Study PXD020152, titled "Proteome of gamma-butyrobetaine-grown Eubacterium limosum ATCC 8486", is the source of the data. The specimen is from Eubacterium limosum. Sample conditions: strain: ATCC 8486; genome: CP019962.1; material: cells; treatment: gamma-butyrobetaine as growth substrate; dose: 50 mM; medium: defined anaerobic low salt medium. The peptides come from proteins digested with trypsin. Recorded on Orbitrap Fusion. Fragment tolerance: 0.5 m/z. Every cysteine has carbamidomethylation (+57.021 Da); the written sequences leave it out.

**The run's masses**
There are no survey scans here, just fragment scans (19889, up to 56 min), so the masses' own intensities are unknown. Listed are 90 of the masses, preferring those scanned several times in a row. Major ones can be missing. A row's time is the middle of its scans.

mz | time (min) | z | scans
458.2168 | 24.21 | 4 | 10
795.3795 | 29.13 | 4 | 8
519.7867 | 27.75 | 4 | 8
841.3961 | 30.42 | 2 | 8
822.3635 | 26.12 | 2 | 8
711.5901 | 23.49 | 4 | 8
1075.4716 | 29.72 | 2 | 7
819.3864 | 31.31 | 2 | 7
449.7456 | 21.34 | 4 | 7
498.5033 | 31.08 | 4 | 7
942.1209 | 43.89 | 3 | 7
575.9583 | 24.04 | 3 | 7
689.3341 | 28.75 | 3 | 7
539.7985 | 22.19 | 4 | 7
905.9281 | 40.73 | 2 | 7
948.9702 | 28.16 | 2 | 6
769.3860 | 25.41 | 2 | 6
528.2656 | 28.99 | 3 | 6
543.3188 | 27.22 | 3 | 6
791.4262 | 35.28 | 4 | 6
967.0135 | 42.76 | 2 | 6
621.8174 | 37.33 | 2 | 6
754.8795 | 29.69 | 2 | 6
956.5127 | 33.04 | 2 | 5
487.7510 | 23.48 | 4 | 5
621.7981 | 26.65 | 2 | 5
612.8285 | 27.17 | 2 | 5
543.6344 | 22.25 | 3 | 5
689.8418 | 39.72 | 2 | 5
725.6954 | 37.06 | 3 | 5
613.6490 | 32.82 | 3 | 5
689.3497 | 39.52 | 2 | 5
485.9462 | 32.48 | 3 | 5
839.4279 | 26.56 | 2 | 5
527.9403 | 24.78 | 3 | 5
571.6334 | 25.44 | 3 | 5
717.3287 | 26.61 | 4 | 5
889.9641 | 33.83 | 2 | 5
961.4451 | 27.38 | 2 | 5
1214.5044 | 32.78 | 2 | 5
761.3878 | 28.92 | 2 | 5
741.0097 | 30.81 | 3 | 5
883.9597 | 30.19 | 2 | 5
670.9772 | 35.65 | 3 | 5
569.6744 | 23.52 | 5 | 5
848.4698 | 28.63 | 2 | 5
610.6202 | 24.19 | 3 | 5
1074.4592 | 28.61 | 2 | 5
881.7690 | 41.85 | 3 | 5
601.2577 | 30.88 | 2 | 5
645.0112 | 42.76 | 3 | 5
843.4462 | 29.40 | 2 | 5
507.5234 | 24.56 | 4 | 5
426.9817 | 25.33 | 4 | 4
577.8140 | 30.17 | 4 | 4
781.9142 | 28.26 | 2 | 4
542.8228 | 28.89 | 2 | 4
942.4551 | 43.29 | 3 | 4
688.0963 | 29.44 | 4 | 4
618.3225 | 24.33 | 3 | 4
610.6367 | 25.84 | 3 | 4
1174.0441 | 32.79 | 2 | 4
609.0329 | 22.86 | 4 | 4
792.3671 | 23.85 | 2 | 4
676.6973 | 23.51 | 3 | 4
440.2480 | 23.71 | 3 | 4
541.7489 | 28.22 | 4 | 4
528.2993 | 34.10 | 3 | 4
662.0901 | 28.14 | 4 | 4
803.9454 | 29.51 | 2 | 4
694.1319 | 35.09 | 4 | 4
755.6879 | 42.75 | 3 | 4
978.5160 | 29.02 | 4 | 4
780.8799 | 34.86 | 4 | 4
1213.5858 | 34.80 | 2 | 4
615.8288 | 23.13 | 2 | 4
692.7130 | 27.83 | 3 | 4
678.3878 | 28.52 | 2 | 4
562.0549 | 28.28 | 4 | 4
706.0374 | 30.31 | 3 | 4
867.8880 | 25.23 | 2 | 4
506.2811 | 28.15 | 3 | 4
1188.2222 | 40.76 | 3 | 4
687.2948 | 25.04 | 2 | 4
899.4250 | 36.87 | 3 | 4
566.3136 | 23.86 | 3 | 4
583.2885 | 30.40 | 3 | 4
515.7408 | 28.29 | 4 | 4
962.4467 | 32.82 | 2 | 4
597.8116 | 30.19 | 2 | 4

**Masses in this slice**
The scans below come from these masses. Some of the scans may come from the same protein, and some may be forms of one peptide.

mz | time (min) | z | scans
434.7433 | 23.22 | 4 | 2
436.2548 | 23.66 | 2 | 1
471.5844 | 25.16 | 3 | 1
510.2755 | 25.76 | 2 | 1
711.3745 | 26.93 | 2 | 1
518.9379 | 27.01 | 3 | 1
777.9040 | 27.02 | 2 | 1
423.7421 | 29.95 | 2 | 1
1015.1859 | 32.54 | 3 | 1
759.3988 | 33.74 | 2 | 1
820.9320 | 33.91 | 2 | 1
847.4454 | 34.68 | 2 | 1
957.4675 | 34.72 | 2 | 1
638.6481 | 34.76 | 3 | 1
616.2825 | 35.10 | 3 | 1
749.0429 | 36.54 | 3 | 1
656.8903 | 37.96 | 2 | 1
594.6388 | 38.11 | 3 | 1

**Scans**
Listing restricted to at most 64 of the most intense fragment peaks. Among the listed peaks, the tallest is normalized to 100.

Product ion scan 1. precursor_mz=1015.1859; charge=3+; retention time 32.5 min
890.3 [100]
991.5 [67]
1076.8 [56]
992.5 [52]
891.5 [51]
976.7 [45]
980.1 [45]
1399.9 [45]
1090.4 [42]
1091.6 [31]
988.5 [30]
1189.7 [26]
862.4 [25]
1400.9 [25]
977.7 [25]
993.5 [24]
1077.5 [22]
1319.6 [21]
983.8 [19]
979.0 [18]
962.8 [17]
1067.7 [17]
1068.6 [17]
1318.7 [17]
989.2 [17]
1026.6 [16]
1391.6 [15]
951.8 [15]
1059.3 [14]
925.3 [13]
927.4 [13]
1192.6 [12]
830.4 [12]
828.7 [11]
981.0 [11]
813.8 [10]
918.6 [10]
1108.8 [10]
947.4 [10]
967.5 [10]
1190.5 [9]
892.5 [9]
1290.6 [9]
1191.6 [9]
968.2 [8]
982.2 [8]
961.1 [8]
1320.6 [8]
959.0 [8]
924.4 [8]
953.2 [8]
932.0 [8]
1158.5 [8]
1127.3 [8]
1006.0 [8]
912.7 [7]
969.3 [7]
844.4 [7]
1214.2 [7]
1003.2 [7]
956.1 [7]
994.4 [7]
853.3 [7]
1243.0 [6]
Proposed sequence: LKNPYITTDFSESQVEVVTPAYDTVPK via the M+2 peak
Chance of being right: 80%
Other contenders: LKNPYITTDFSESQ[Deamidated]VEVVTPAYDTVPK via the M+1 peak (5%)
Either deamidation, or the instrument picked a heavier isotope.
Assignments (best match):
b7 830.4
b15-H2O 2+ 853.3
b15 2+ 862.4
y8 890.3
y8 13C 891.5
b16 2+ 927.4
b17 2+ 976.7
y9 991.5
y9 13C 992.5
b19 2+ 1076.8
y10 1090.4
y11 1189.7
y11 13C 1190.5
y12 1318.7
b25 2+ 1399.9

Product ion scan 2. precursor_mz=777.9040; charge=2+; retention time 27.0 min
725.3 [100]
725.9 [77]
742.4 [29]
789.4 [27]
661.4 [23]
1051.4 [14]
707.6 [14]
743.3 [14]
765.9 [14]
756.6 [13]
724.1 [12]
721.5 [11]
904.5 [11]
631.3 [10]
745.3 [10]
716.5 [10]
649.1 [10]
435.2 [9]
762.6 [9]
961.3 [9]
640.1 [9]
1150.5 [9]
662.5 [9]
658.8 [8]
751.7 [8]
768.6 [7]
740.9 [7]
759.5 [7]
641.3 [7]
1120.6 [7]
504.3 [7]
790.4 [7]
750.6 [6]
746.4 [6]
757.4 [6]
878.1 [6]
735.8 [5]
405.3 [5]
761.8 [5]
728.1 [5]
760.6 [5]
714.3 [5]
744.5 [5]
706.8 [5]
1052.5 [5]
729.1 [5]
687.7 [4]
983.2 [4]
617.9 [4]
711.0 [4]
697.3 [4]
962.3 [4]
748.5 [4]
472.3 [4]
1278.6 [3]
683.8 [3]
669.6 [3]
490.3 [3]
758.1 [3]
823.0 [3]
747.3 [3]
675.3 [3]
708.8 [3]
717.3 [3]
Proposed sequence: LYQVFDKPEPYR
Chance of being right: 99%
Assignments:
b3 405.3
y3 435.2
b4 504.3
y10 2+ 640.1
y5 661.4
y5 13C 662.5
y11 2+ 721.5
y6 789.4
y6 13C 790.4
y7 904.5
y8 1051.4
y8 13C 1052.5
b9 1120.6
y9 1150.5
y10 1278.6

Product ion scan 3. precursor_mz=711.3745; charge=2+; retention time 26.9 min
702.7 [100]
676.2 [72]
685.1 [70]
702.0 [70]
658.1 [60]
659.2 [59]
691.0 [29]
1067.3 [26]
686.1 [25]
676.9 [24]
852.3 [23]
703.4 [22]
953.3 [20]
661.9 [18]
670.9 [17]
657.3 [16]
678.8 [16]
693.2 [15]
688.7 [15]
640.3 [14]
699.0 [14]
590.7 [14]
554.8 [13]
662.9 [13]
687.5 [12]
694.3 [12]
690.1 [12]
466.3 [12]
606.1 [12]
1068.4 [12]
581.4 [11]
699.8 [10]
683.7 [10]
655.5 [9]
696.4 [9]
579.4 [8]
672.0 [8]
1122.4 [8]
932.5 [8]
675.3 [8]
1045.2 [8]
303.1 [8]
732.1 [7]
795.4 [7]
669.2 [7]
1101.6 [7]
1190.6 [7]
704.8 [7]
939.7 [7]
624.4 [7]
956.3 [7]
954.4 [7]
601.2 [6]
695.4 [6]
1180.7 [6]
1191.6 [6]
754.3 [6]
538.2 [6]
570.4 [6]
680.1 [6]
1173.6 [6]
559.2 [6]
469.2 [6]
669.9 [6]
Proposed sequence: AAVINTGSELYAGR
Chance of being right: 99%
Assignments:
y3 303.1
y4 466.3
b5 469.2
y5 579.4
y11 2+ 590.7
y12 2+ 640.3
y13 2+ 676.2
precursor-H2O 2+ 702.0
y7 795.4
y8 852.3
y9 953.3
y9 13C 954.4
b10 956.3
y10 1067.3
y10 13C 1068.4
b12-NH3 1173.6
b12 1190.6
b12 13C 1191.6

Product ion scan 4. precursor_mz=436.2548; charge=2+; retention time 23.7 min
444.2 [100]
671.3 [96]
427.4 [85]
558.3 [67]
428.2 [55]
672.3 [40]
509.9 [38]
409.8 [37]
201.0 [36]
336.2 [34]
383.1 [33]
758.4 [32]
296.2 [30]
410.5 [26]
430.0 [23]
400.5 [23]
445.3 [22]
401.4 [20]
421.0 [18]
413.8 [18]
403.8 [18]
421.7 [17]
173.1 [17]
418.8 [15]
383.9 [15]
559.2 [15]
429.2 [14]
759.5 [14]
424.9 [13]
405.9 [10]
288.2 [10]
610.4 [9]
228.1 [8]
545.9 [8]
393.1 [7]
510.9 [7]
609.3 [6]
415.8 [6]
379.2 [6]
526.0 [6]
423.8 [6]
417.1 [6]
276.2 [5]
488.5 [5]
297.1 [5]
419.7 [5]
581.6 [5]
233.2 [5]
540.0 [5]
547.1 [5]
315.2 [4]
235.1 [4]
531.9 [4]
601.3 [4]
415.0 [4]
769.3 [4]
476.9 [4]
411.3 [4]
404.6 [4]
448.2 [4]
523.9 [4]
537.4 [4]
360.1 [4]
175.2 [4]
Proposed sequence: ISLNPATR
Chance of being right: 99%
Assignments:
a2 173.1
y1 175.2
b2 201.0
y2 276.2
b3-H2O 296.2
y6 2+ 336.2
b4-NH3 411.3
precursor-H2O 2+ 427.4
y4 444.2
y4 13C 445.3
y5 558.3
y5 13C 559.2
y6 671.3
y6 13C 672.3
y7 758.4
y7 13C 759.5

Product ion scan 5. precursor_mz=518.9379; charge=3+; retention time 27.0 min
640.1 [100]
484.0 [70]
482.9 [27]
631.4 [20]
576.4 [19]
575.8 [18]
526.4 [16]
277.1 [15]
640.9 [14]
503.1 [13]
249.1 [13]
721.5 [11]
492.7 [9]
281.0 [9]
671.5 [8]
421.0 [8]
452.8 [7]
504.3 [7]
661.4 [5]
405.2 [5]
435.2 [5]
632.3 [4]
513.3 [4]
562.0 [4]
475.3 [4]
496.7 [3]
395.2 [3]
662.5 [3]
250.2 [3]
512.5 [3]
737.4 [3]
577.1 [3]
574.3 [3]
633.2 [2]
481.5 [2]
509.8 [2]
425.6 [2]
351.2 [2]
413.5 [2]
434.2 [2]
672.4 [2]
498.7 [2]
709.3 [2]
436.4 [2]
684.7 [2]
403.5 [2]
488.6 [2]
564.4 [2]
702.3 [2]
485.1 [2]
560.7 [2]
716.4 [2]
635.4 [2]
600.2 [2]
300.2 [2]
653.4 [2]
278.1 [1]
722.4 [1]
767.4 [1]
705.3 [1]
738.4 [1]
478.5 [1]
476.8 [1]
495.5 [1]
Same neutral mass as scan 2, in a different charge state and at about the same time. Shared peaks include that scan's b3, y3, y5, y10 2+ and y11 2+.
Proposed sequence: LYQVFDKPEPYR
Chance of being right: 99%
Assignments:
a2 249.1
b2 277.1
b3 405.2
y3 435.2
y7 2+ 452.8
y8 2+ 526.4
y9 2+ 575.8
y10 2+ 640.1
y5 661.4
y11 2+ 721.5

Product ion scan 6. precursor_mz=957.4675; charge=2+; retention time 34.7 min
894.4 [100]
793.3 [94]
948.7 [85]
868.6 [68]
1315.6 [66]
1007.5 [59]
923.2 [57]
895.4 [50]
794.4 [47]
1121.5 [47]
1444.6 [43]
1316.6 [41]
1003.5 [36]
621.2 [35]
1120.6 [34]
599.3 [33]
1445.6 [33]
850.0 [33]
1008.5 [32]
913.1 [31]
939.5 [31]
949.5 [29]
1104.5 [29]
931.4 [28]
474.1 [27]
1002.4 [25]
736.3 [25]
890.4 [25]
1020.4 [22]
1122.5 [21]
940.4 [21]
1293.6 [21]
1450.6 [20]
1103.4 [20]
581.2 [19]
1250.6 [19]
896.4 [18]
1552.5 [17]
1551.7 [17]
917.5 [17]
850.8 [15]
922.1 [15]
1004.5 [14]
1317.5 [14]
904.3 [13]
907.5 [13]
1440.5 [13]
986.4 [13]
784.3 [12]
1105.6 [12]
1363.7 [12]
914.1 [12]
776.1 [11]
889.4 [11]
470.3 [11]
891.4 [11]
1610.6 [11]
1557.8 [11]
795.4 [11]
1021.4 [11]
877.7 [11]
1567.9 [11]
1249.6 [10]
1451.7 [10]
Proposed sequence: NTFTSNELLTGDFGLER
Chance of being right: 99%
Assignments:
y4 474.1
y5 621.2
y6 736.3
y7 793.3
y7 13C 794.4
y15 2+ 850.0
b8-H2O 889.4
y8 894.4
y8 13C 895.4
b8 907.5
precursor-H2O 2+ 948.7
b9-H2O 1002.4
b9-NH3 1003.5
b9-NH3 13C 1004.5
y9 1007.5
y9 13C 1008.5
b9 1020.4
b9 13C 1021.4
b10-H2O 1103.4
b10-NH3 1104.5
b10-NH3 13C 1105.6
y10 1120.6
b10 1121.5
b10 13C 1122.5
y11 1249.6
b12 1293.6
y12 1363.7
b13 1440.5
y13 1450.6
y13 13C 1451.7
y14 1551.7
y14 13C 1552.5
b15 1610.6

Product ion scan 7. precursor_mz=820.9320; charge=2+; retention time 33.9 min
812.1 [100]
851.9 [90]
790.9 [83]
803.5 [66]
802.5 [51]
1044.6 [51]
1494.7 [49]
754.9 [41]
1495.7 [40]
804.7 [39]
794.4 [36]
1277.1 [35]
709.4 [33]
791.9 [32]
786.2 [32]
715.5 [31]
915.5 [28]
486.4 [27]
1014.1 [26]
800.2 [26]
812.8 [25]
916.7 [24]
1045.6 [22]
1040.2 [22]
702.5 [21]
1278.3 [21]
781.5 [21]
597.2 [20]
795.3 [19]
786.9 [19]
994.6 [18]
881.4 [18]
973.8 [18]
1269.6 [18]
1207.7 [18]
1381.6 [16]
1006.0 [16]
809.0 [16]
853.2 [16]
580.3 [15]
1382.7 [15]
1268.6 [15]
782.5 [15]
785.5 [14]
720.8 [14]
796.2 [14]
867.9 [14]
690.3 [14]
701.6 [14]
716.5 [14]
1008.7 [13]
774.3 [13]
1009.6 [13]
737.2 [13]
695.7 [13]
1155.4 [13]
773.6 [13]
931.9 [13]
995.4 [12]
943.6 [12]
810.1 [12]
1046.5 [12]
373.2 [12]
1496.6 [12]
Proposed sequence: GFDNYELSTQILIK
Chance of being right: 99%
Assignments:
y3 373.2
y4 486.4
b5-NH3 580.3
b5 597.2
y6 715.5
y6 13C 716.5
y7-NH3 785.5
y7 802.5
precursor-H2O 2+ 812.1
y8 915.5
y9 1044.6
y9 13C 1045.6
b10 1155.4
y10 1207.7
b11 1268.6
b12 1381.6
b12 13C 1382.7
b13 1494.7
b13 13C 1495.7

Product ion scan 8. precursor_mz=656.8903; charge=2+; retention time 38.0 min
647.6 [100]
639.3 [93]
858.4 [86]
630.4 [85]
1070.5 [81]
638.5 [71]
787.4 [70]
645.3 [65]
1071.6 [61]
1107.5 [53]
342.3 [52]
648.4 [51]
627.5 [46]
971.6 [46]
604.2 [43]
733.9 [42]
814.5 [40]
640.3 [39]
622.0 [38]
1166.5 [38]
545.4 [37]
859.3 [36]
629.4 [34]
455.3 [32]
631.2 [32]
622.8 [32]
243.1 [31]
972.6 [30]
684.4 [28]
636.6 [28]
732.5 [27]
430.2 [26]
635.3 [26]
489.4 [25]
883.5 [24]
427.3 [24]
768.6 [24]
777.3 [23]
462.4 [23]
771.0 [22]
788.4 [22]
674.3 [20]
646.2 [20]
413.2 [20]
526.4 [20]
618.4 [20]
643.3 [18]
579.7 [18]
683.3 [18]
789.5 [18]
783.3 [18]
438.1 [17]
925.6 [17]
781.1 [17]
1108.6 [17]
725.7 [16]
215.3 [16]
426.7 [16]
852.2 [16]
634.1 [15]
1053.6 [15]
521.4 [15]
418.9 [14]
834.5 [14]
Proposed sequence: IEVIAEIDGLLK
Chance of being right: 98%
Assignments:
a2 215.3
b2 243.1
b3 342.3
y4-NH3 413.2
a4 427.3
y4 430.2
b4 455.3
b5 526.4
y5 545.4
precursor-H2O 2+ 647.6
y7 787.4
y7 13C 788.4
y8 858.4
y8 13C 859.3
b8 883.5
y9 971.6
y9 13C 972.6
b10 or y10-NH3 1053.6
y10 1070.5
y10 13C 1071.6
b11 1166.5

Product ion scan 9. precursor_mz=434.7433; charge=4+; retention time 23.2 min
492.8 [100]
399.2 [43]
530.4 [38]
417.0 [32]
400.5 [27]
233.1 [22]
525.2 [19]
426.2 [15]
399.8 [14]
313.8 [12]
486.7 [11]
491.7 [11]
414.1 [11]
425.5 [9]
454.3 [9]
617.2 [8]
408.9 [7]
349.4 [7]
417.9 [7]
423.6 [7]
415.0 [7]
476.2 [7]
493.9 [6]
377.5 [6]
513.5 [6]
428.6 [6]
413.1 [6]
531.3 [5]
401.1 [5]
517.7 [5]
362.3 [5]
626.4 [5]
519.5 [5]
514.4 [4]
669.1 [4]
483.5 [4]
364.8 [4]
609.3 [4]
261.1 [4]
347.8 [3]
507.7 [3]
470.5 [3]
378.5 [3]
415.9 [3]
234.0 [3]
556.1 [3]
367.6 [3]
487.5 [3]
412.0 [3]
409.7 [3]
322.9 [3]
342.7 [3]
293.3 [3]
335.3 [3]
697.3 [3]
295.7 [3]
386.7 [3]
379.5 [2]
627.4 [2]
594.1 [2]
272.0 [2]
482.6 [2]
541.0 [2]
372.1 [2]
Proposed sequence: FIDKLHDAVAPEKPR
Chance of being right: 99%
Assignments:
a2 233.1
b2 261.1
y2 272.0
y5 2+ 313.8
y7 2+ 399.2
b7-H2O 2+ 426.2
y12 3+ 454.3
y9 2+ 491.7
y13 3+ 492.8
y14 3+ 530.4
b5 617.2
y6 697.3

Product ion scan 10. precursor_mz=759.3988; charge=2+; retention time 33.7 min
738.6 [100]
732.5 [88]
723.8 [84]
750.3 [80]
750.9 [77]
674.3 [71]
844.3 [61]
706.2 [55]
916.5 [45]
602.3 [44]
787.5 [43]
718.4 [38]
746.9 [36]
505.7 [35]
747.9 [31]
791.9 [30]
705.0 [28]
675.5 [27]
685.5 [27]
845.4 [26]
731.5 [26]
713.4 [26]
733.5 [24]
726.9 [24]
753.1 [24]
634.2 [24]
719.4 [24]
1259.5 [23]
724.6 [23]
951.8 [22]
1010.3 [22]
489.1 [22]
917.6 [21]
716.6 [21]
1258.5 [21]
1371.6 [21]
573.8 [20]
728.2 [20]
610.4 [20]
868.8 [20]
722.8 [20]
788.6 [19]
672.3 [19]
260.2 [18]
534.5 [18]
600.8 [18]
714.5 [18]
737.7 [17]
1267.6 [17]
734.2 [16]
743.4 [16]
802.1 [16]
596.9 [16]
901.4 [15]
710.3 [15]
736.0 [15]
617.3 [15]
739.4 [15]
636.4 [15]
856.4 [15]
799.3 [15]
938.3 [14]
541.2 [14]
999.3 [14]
Proposed sequence: MDIELELGNSGVLK
Chance of being right: 99%
Assignments:
y2 260.2
b4 489.1
b5 602.3
y6 617.3
y12 2+ 636.4
y7 674.3
y7 13C 675.5
b6-H2O 713.4
b6 731.5
precursor-H2O 2+ 750.3
y8 787.5
y8 13C 788.6
b7 844.3
b7 13C 845.4
b8 901.4
y9 916.5
y9 13C 917.6
b12 1258.5
b13 1371.6

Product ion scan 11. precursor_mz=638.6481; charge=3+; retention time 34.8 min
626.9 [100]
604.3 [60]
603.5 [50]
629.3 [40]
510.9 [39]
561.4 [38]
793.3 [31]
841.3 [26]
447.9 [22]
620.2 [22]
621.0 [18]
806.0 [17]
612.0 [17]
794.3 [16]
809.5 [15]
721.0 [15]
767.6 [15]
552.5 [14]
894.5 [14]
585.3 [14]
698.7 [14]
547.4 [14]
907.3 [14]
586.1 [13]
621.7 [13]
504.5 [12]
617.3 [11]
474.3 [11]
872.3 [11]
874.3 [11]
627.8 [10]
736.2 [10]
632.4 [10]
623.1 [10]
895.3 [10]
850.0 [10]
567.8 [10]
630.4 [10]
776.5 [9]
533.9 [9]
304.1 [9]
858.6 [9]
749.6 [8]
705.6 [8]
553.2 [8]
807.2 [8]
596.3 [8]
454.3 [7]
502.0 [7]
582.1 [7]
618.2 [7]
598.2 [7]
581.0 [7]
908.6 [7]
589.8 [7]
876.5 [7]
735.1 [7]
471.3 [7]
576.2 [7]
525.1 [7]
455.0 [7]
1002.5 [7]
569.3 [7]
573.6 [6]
Same neutral mass as scan 6, at another charge and at about the same time. Recurring here: that scan's b8, y4, y6, y7, y8 and y15 2+.
Proposed sequence: NTFTSNELLTGDFGLER
Chance of being right: 99%
Assignments:
y2 304.1
y8 2+ 447.9
b8 2+ 454.3
y4 474.3
y9 2+ 504.5
b9 2+ 510.9
b11 2+ 589.8
y5-NH3 604.3
b13 2+ 721.0
y6 736.2
b14 2+ 749.6
y7 793.3
b15 2+ 806.0
y15 2+ 850.0
y8 894.5
y8 13C 895.3
b8 907.3
b9-H2O 1002.5

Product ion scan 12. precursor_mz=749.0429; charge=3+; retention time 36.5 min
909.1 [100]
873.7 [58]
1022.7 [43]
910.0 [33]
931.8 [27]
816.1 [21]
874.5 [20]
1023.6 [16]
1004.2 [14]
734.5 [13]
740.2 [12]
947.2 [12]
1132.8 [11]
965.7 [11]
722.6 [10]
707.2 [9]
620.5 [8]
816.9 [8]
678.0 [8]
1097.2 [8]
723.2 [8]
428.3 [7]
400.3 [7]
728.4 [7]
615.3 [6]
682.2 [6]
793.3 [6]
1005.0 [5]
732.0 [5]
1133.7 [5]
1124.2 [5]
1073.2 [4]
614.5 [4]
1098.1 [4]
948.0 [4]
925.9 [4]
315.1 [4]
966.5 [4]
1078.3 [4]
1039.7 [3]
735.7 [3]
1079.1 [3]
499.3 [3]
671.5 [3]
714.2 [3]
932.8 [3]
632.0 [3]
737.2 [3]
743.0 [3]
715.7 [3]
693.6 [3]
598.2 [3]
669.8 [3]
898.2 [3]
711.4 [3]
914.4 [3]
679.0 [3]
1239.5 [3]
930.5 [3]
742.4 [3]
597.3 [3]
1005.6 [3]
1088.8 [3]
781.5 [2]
Proposed sequence: VTNIADYLDPDFTLEDFKK via the M+1 peak
Chance of being right: 99%
Assignments:
b3 315.1
b4 428.3
b5 499.3
b6-NH3 597.3
y10 2+ 620.5
y11 2+ 678.0
y12 2+ 734.5
y13 2+ 816.1
y14 2+ 873.7
y15 2+ 909.1
y16 2+ 965.7
b9 1005.6
y17 2+ 1022.7
y18 2+ 1073.2
y10 1239.5

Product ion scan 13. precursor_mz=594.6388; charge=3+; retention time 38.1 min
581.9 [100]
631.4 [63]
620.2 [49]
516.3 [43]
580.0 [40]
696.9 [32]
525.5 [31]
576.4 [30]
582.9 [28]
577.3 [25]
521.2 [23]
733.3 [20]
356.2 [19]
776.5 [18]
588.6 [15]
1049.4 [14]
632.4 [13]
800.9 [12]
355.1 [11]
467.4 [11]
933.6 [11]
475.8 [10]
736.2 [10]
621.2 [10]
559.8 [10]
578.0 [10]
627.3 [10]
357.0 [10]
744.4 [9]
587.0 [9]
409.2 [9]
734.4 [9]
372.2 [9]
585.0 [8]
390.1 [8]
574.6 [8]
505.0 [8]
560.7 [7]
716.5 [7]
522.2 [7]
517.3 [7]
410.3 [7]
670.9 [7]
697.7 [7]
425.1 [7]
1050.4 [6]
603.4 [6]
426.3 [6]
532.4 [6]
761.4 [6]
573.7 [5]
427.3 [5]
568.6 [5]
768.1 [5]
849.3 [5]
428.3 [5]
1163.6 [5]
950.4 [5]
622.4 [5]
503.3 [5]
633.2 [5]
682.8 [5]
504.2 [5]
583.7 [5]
Proposed sequence: TELDNYITVLVMENK
Chance of being right: 99%
Assignments:
y3 390.1
b7 2+ 425.1
y8 2+ 467.4
b8 2+ 475.8
b9-H2O 2+ 516.3
y4 521.2
y4 13C 522.2
b9 2+ 525.5
b10 2+ 581.9
precursor-H2O 3+ 588.6
y5 620.2
y5 13C 621.2
b11 2+ 631.4
b12 2+ 696.9
y6 733.3
y6 13C 734.4
b6 736.2
b13 2+ 761.4
y13 2+ 776.5
b7 849.3
y8 933.6
b8 950.4
b9 1049.4
b9 13C 1050.4

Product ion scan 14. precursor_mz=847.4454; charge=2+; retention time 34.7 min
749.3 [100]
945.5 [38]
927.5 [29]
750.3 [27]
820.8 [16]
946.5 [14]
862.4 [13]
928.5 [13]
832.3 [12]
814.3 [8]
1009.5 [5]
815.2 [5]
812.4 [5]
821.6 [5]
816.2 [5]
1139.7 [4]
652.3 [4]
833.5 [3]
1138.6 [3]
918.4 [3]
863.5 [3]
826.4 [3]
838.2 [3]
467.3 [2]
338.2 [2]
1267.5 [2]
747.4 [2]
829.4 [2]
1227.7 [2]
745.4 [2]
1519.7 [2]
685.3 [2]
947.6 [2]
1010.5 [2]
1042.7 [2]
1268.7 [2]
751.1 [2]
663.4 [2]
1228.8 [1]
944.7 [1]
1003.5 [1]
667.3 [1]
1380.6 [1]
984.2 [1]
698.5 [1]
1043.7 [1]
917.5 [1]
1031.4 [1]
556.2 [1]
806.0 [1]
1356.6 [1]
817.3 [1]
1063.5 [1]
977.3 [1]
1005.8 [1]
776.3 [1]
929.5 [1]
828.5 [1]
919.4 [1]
Proposed sequence: TVIIEEFIPGQEYR
Chance of being right: 99%
Assignments:
y2 338.2
y3 467.3
y5 652.3
y12 2+ 747.4
y6 749.3
y6 13C 750.3
b7-H2O 814.3
b7-H2O 13C 815.2
b7 832.3
b7 13C 833.5
y7 862.4
y7 13C 863.5
b8-H2O 927.5
b8-H2O 13C 928.5
b8 945.5
b8 13C 946.5
y8 1009.5
y8 13C 1010.5
y9 1138.6
b11 1227.7
b11 13C 1228.8
y10 1267.5
y10 13C 1268.7
b13 1519.7

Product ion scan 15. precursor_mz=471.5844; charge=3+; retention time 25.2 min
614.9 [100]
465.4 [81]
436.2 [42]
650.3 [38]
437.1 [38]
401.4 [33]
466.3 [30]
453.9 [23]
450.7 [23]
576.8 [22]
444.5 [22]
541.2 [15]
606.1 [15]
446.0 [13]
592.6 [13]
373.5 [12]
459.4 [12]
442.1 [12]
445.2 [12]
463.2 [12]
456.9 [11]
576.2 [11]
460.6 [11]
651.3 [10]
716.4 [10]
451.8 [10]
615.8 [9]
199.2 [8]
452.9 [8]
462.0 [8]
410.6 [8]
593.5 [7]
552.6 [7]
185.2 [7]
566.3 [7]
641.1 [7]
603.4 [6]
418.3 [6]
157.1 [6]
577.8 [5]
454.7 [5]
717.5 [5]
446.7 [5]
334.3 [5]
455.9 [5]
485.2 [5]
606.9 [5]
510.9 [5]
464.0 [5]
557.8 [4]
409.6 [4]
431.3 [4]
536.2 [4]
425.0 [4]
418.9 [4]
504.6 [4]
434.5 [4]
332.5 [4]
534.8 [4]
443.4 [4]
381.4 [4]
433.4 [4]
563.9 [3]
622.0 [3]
Proposed sequence: LAM[Oxidation]TPHPAIFGNK
Chance of being right: 99%
Assignments:
b2 185.2
b6 2+ 334.3
b8 2+ 418.3
y8 2+ 442.1
y4 465.4
y4 13C 466.3
y10 2+ 541.2
b11 2+ 576.8
y11 2+ 614.9
y12 2+ 650.3

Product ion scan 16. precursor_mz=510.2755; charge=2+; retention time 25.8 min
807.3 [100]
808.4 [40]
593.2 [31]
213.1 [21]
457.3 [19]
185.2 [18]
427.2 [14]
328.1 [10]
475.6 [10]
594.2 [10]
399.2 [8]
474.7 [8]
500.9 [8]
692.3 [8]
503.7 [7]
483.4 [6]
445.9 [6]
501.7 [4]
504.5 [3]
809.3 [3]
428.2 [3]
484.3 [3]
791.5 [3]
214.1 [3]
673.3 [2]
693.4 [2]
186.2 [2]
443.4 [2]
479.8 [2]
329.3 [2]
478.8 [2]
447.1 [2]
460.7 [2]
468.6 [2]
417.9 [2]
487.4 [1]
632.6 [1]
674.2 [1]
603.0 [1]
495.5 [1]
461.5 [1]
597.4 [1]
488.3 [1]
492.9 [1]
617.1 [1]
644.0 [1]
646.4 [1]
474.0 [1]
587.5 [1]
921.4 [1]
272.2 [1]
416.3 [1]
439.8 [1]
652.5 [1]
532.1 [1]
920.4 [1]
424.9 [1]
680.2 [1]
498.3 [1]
Proposed sequence: VIDVPGYEK
Chance of being right: 98%
Assignments:
a2 185.2
b2 213.1
b3 328.1
a4 399.2
b4 427.2
b4 13C 428.2
y5 593.2
y5 13C 594.2
y6 692.3
y6 13C 693.4
y7 807.3
y7 13C 808.4

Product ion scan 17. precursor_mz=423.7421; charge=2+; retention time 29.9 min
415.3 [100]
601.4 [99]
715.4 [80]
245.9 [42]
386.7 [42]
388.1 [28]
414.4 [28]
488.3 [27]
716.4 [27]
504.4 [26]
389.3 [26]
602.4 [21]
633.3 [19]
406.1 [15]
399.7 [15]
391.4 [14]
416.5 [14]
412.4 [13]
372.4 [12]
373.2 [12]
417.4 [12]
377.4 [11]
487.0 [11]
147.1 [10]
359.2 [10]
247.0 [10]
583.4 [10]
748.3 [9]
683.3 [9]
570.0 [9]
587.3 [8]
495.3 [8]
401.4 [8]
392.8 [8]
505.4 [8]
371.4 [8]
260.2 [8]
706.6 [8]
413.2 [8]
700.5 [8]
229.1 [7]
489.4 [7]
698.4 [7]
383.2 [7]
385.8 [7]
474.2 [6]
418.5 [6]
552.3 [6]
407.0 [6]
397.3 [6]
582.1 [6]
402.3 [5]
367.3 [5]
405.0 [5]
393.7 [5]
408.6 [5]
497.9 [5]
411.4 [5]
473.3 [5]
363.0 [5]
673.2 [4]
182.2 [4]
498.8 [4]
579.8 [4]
Proposed sequence: MNLDILK
Chance of being right: 99%
Assignments:
y1 147.1
b2-NH3 229.1
b2 245.9
y2 260.2
b3 359.2
y3 373.2
b4 474.2
y4 488.3
y4 13C 489.4
y5-H2O 583.4
b5 587.3
y5 601.4
y5 13C 602.4
b6-NH3 683.3
y6-NH3 698.4
b6 700.5
y6 715.4
y6 13C 716.4

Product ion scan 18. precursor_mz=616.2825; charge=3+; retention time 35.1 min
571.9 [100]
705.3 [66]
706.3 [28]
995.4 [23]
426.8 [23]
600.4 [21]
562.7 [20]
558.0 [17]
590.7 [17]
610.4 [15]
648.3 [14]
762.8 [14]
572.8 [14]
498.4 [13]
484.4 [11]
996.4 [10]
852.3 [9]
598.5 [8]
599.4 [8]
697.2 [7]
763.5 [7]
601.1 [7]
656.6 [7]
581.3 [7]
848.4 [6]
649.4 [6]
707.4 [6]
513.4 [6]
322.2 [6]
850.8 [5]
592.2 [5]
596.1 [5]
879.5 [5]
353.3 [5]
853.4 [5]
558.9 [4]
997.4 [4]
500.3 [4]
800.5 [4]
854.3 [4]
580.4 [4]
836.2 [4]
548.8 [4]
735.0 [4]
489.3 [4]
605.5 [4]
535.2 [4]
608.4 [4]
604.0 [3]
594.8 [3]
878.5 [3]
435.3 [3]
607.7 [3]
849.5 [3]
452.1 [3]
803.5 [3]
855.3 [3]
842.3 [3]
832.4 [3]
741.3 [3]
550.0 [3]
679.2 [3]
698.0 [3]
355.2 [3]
Proposed sequence: DIHFYGDFFGN[Deamidated]GDITK
Chance of being right: 95%
Assignments:
y8 2+ 426.8
b8 2+ 498.4
y9 2+ 500.3
b4 513.4
y10 2+ 558.0
b9-H2O 2+ 562.7
b9 2+ 571.9
b10 2+ 600.4
precursor-H2O 3+ 610.4
y6 648.3
y6 13C 649.4
y7 705.3
y7 13C 706.3
y13 2+ 741.3
b7 848.4
b7 13C 849.5
b15 2+ 850.8
y8 852.3
y8 13C 853.4
b8 995.4
b8 13C 996.4

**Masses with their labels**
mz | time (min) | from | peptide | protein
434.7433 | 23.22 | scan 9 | FIDKLHDAVAPEKPR | gshAB
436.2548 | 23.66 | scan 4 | ISLNPATR | ATPase (A0AAC9QT01)
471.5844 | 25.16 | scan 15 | LAM[Oxidation]TPHPAIFGNK | gshAB
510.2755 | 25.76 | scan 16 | VIDVPGYEK | ATPase (A0AAC9QT01)
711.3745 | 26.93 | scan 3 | AAVINTGSELYAGR | Molybdopterin molybdenumtransferase (A0AAC9QXK3)
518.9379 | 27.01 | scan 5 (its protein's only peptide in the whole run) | LYQVFDKPEPYR | Uroporphyrinogen decarboxylase (URO-D) domain-containing protein (A0AAC9W1U5) (rests on one peptide)
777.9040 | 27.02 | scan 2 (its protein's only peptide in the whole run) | LYQVFDKPEPYR | Uroporphyrinogen decarboxylase (URO-D) domain-containing protein (A0AAC9W1U5) (rests on one peptide)
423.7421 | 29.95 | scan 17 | MNLDILK | gshAB
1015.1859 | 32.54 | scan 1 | LKNPYITTDFSESQVEVVTPAYDTVPK via the M+2 peak (uncertain) | gshAB
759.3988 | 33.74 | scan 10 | MDIELELGNSGVLK | gshAB
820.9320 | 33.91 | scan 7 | GFDNYELSTQILIK | gshAB
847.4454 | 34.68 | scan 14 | TVIIEEFIPGQEYR | gshAB
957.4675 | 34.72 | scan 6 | NTFTSNELLTGDFGLER | gshAB
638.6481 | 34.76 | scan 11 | NTFTSNELLTGDFGLER | gshAB
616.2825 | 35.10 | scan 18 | DIHFYGDFFGN[Deamidated]GDITK | lipoate--protein ligase (A0AAC9W3P5)
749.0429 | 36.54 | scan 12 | VTNIADYLDPDFTLEDFKK via the M+1 peak | lipoate--protein ligase (A0AAC9W3P5)
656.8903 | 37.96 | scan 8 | IEVIAEIDGLLK | Molybdopterin molybdenumtransferase (A0AAC9QXK3)
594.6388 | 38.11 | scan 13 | TELDNYITVLVMENK | gshAB

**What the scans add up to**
- Scans 1, 6, 7, 9, 10, 11, 13, 14, 15 and 17: 9 peptides of Glutathione biosynthesis bifunctional protein GshAB (gshAB, A0AAC9QQL2). These scans cover residues 1-24, 35-74, 155-169, 383-396, 446-459, 495-509 and 585-598 of its 771 residues.
- Scans 3 and 8: 2 peptides of Molybdopterin molybdenumtransferase (B2M23_18785, A0AAC9QXK3). These scans cover residues 91-102 and 172-185 of its 338 residues.
- Scans 4 and 16: 2 peptides of ATPase (B2M23_06235, A0AAC9QT01). These scans cover residues 155-171 of its 304 residues.
- Scans 12 and 18: 2 peptides of lipoate--protein ligase (B2M23_15620, A0AAC9W3P5). These scans cover residues 182-200 and 272-287 of its 329 residues.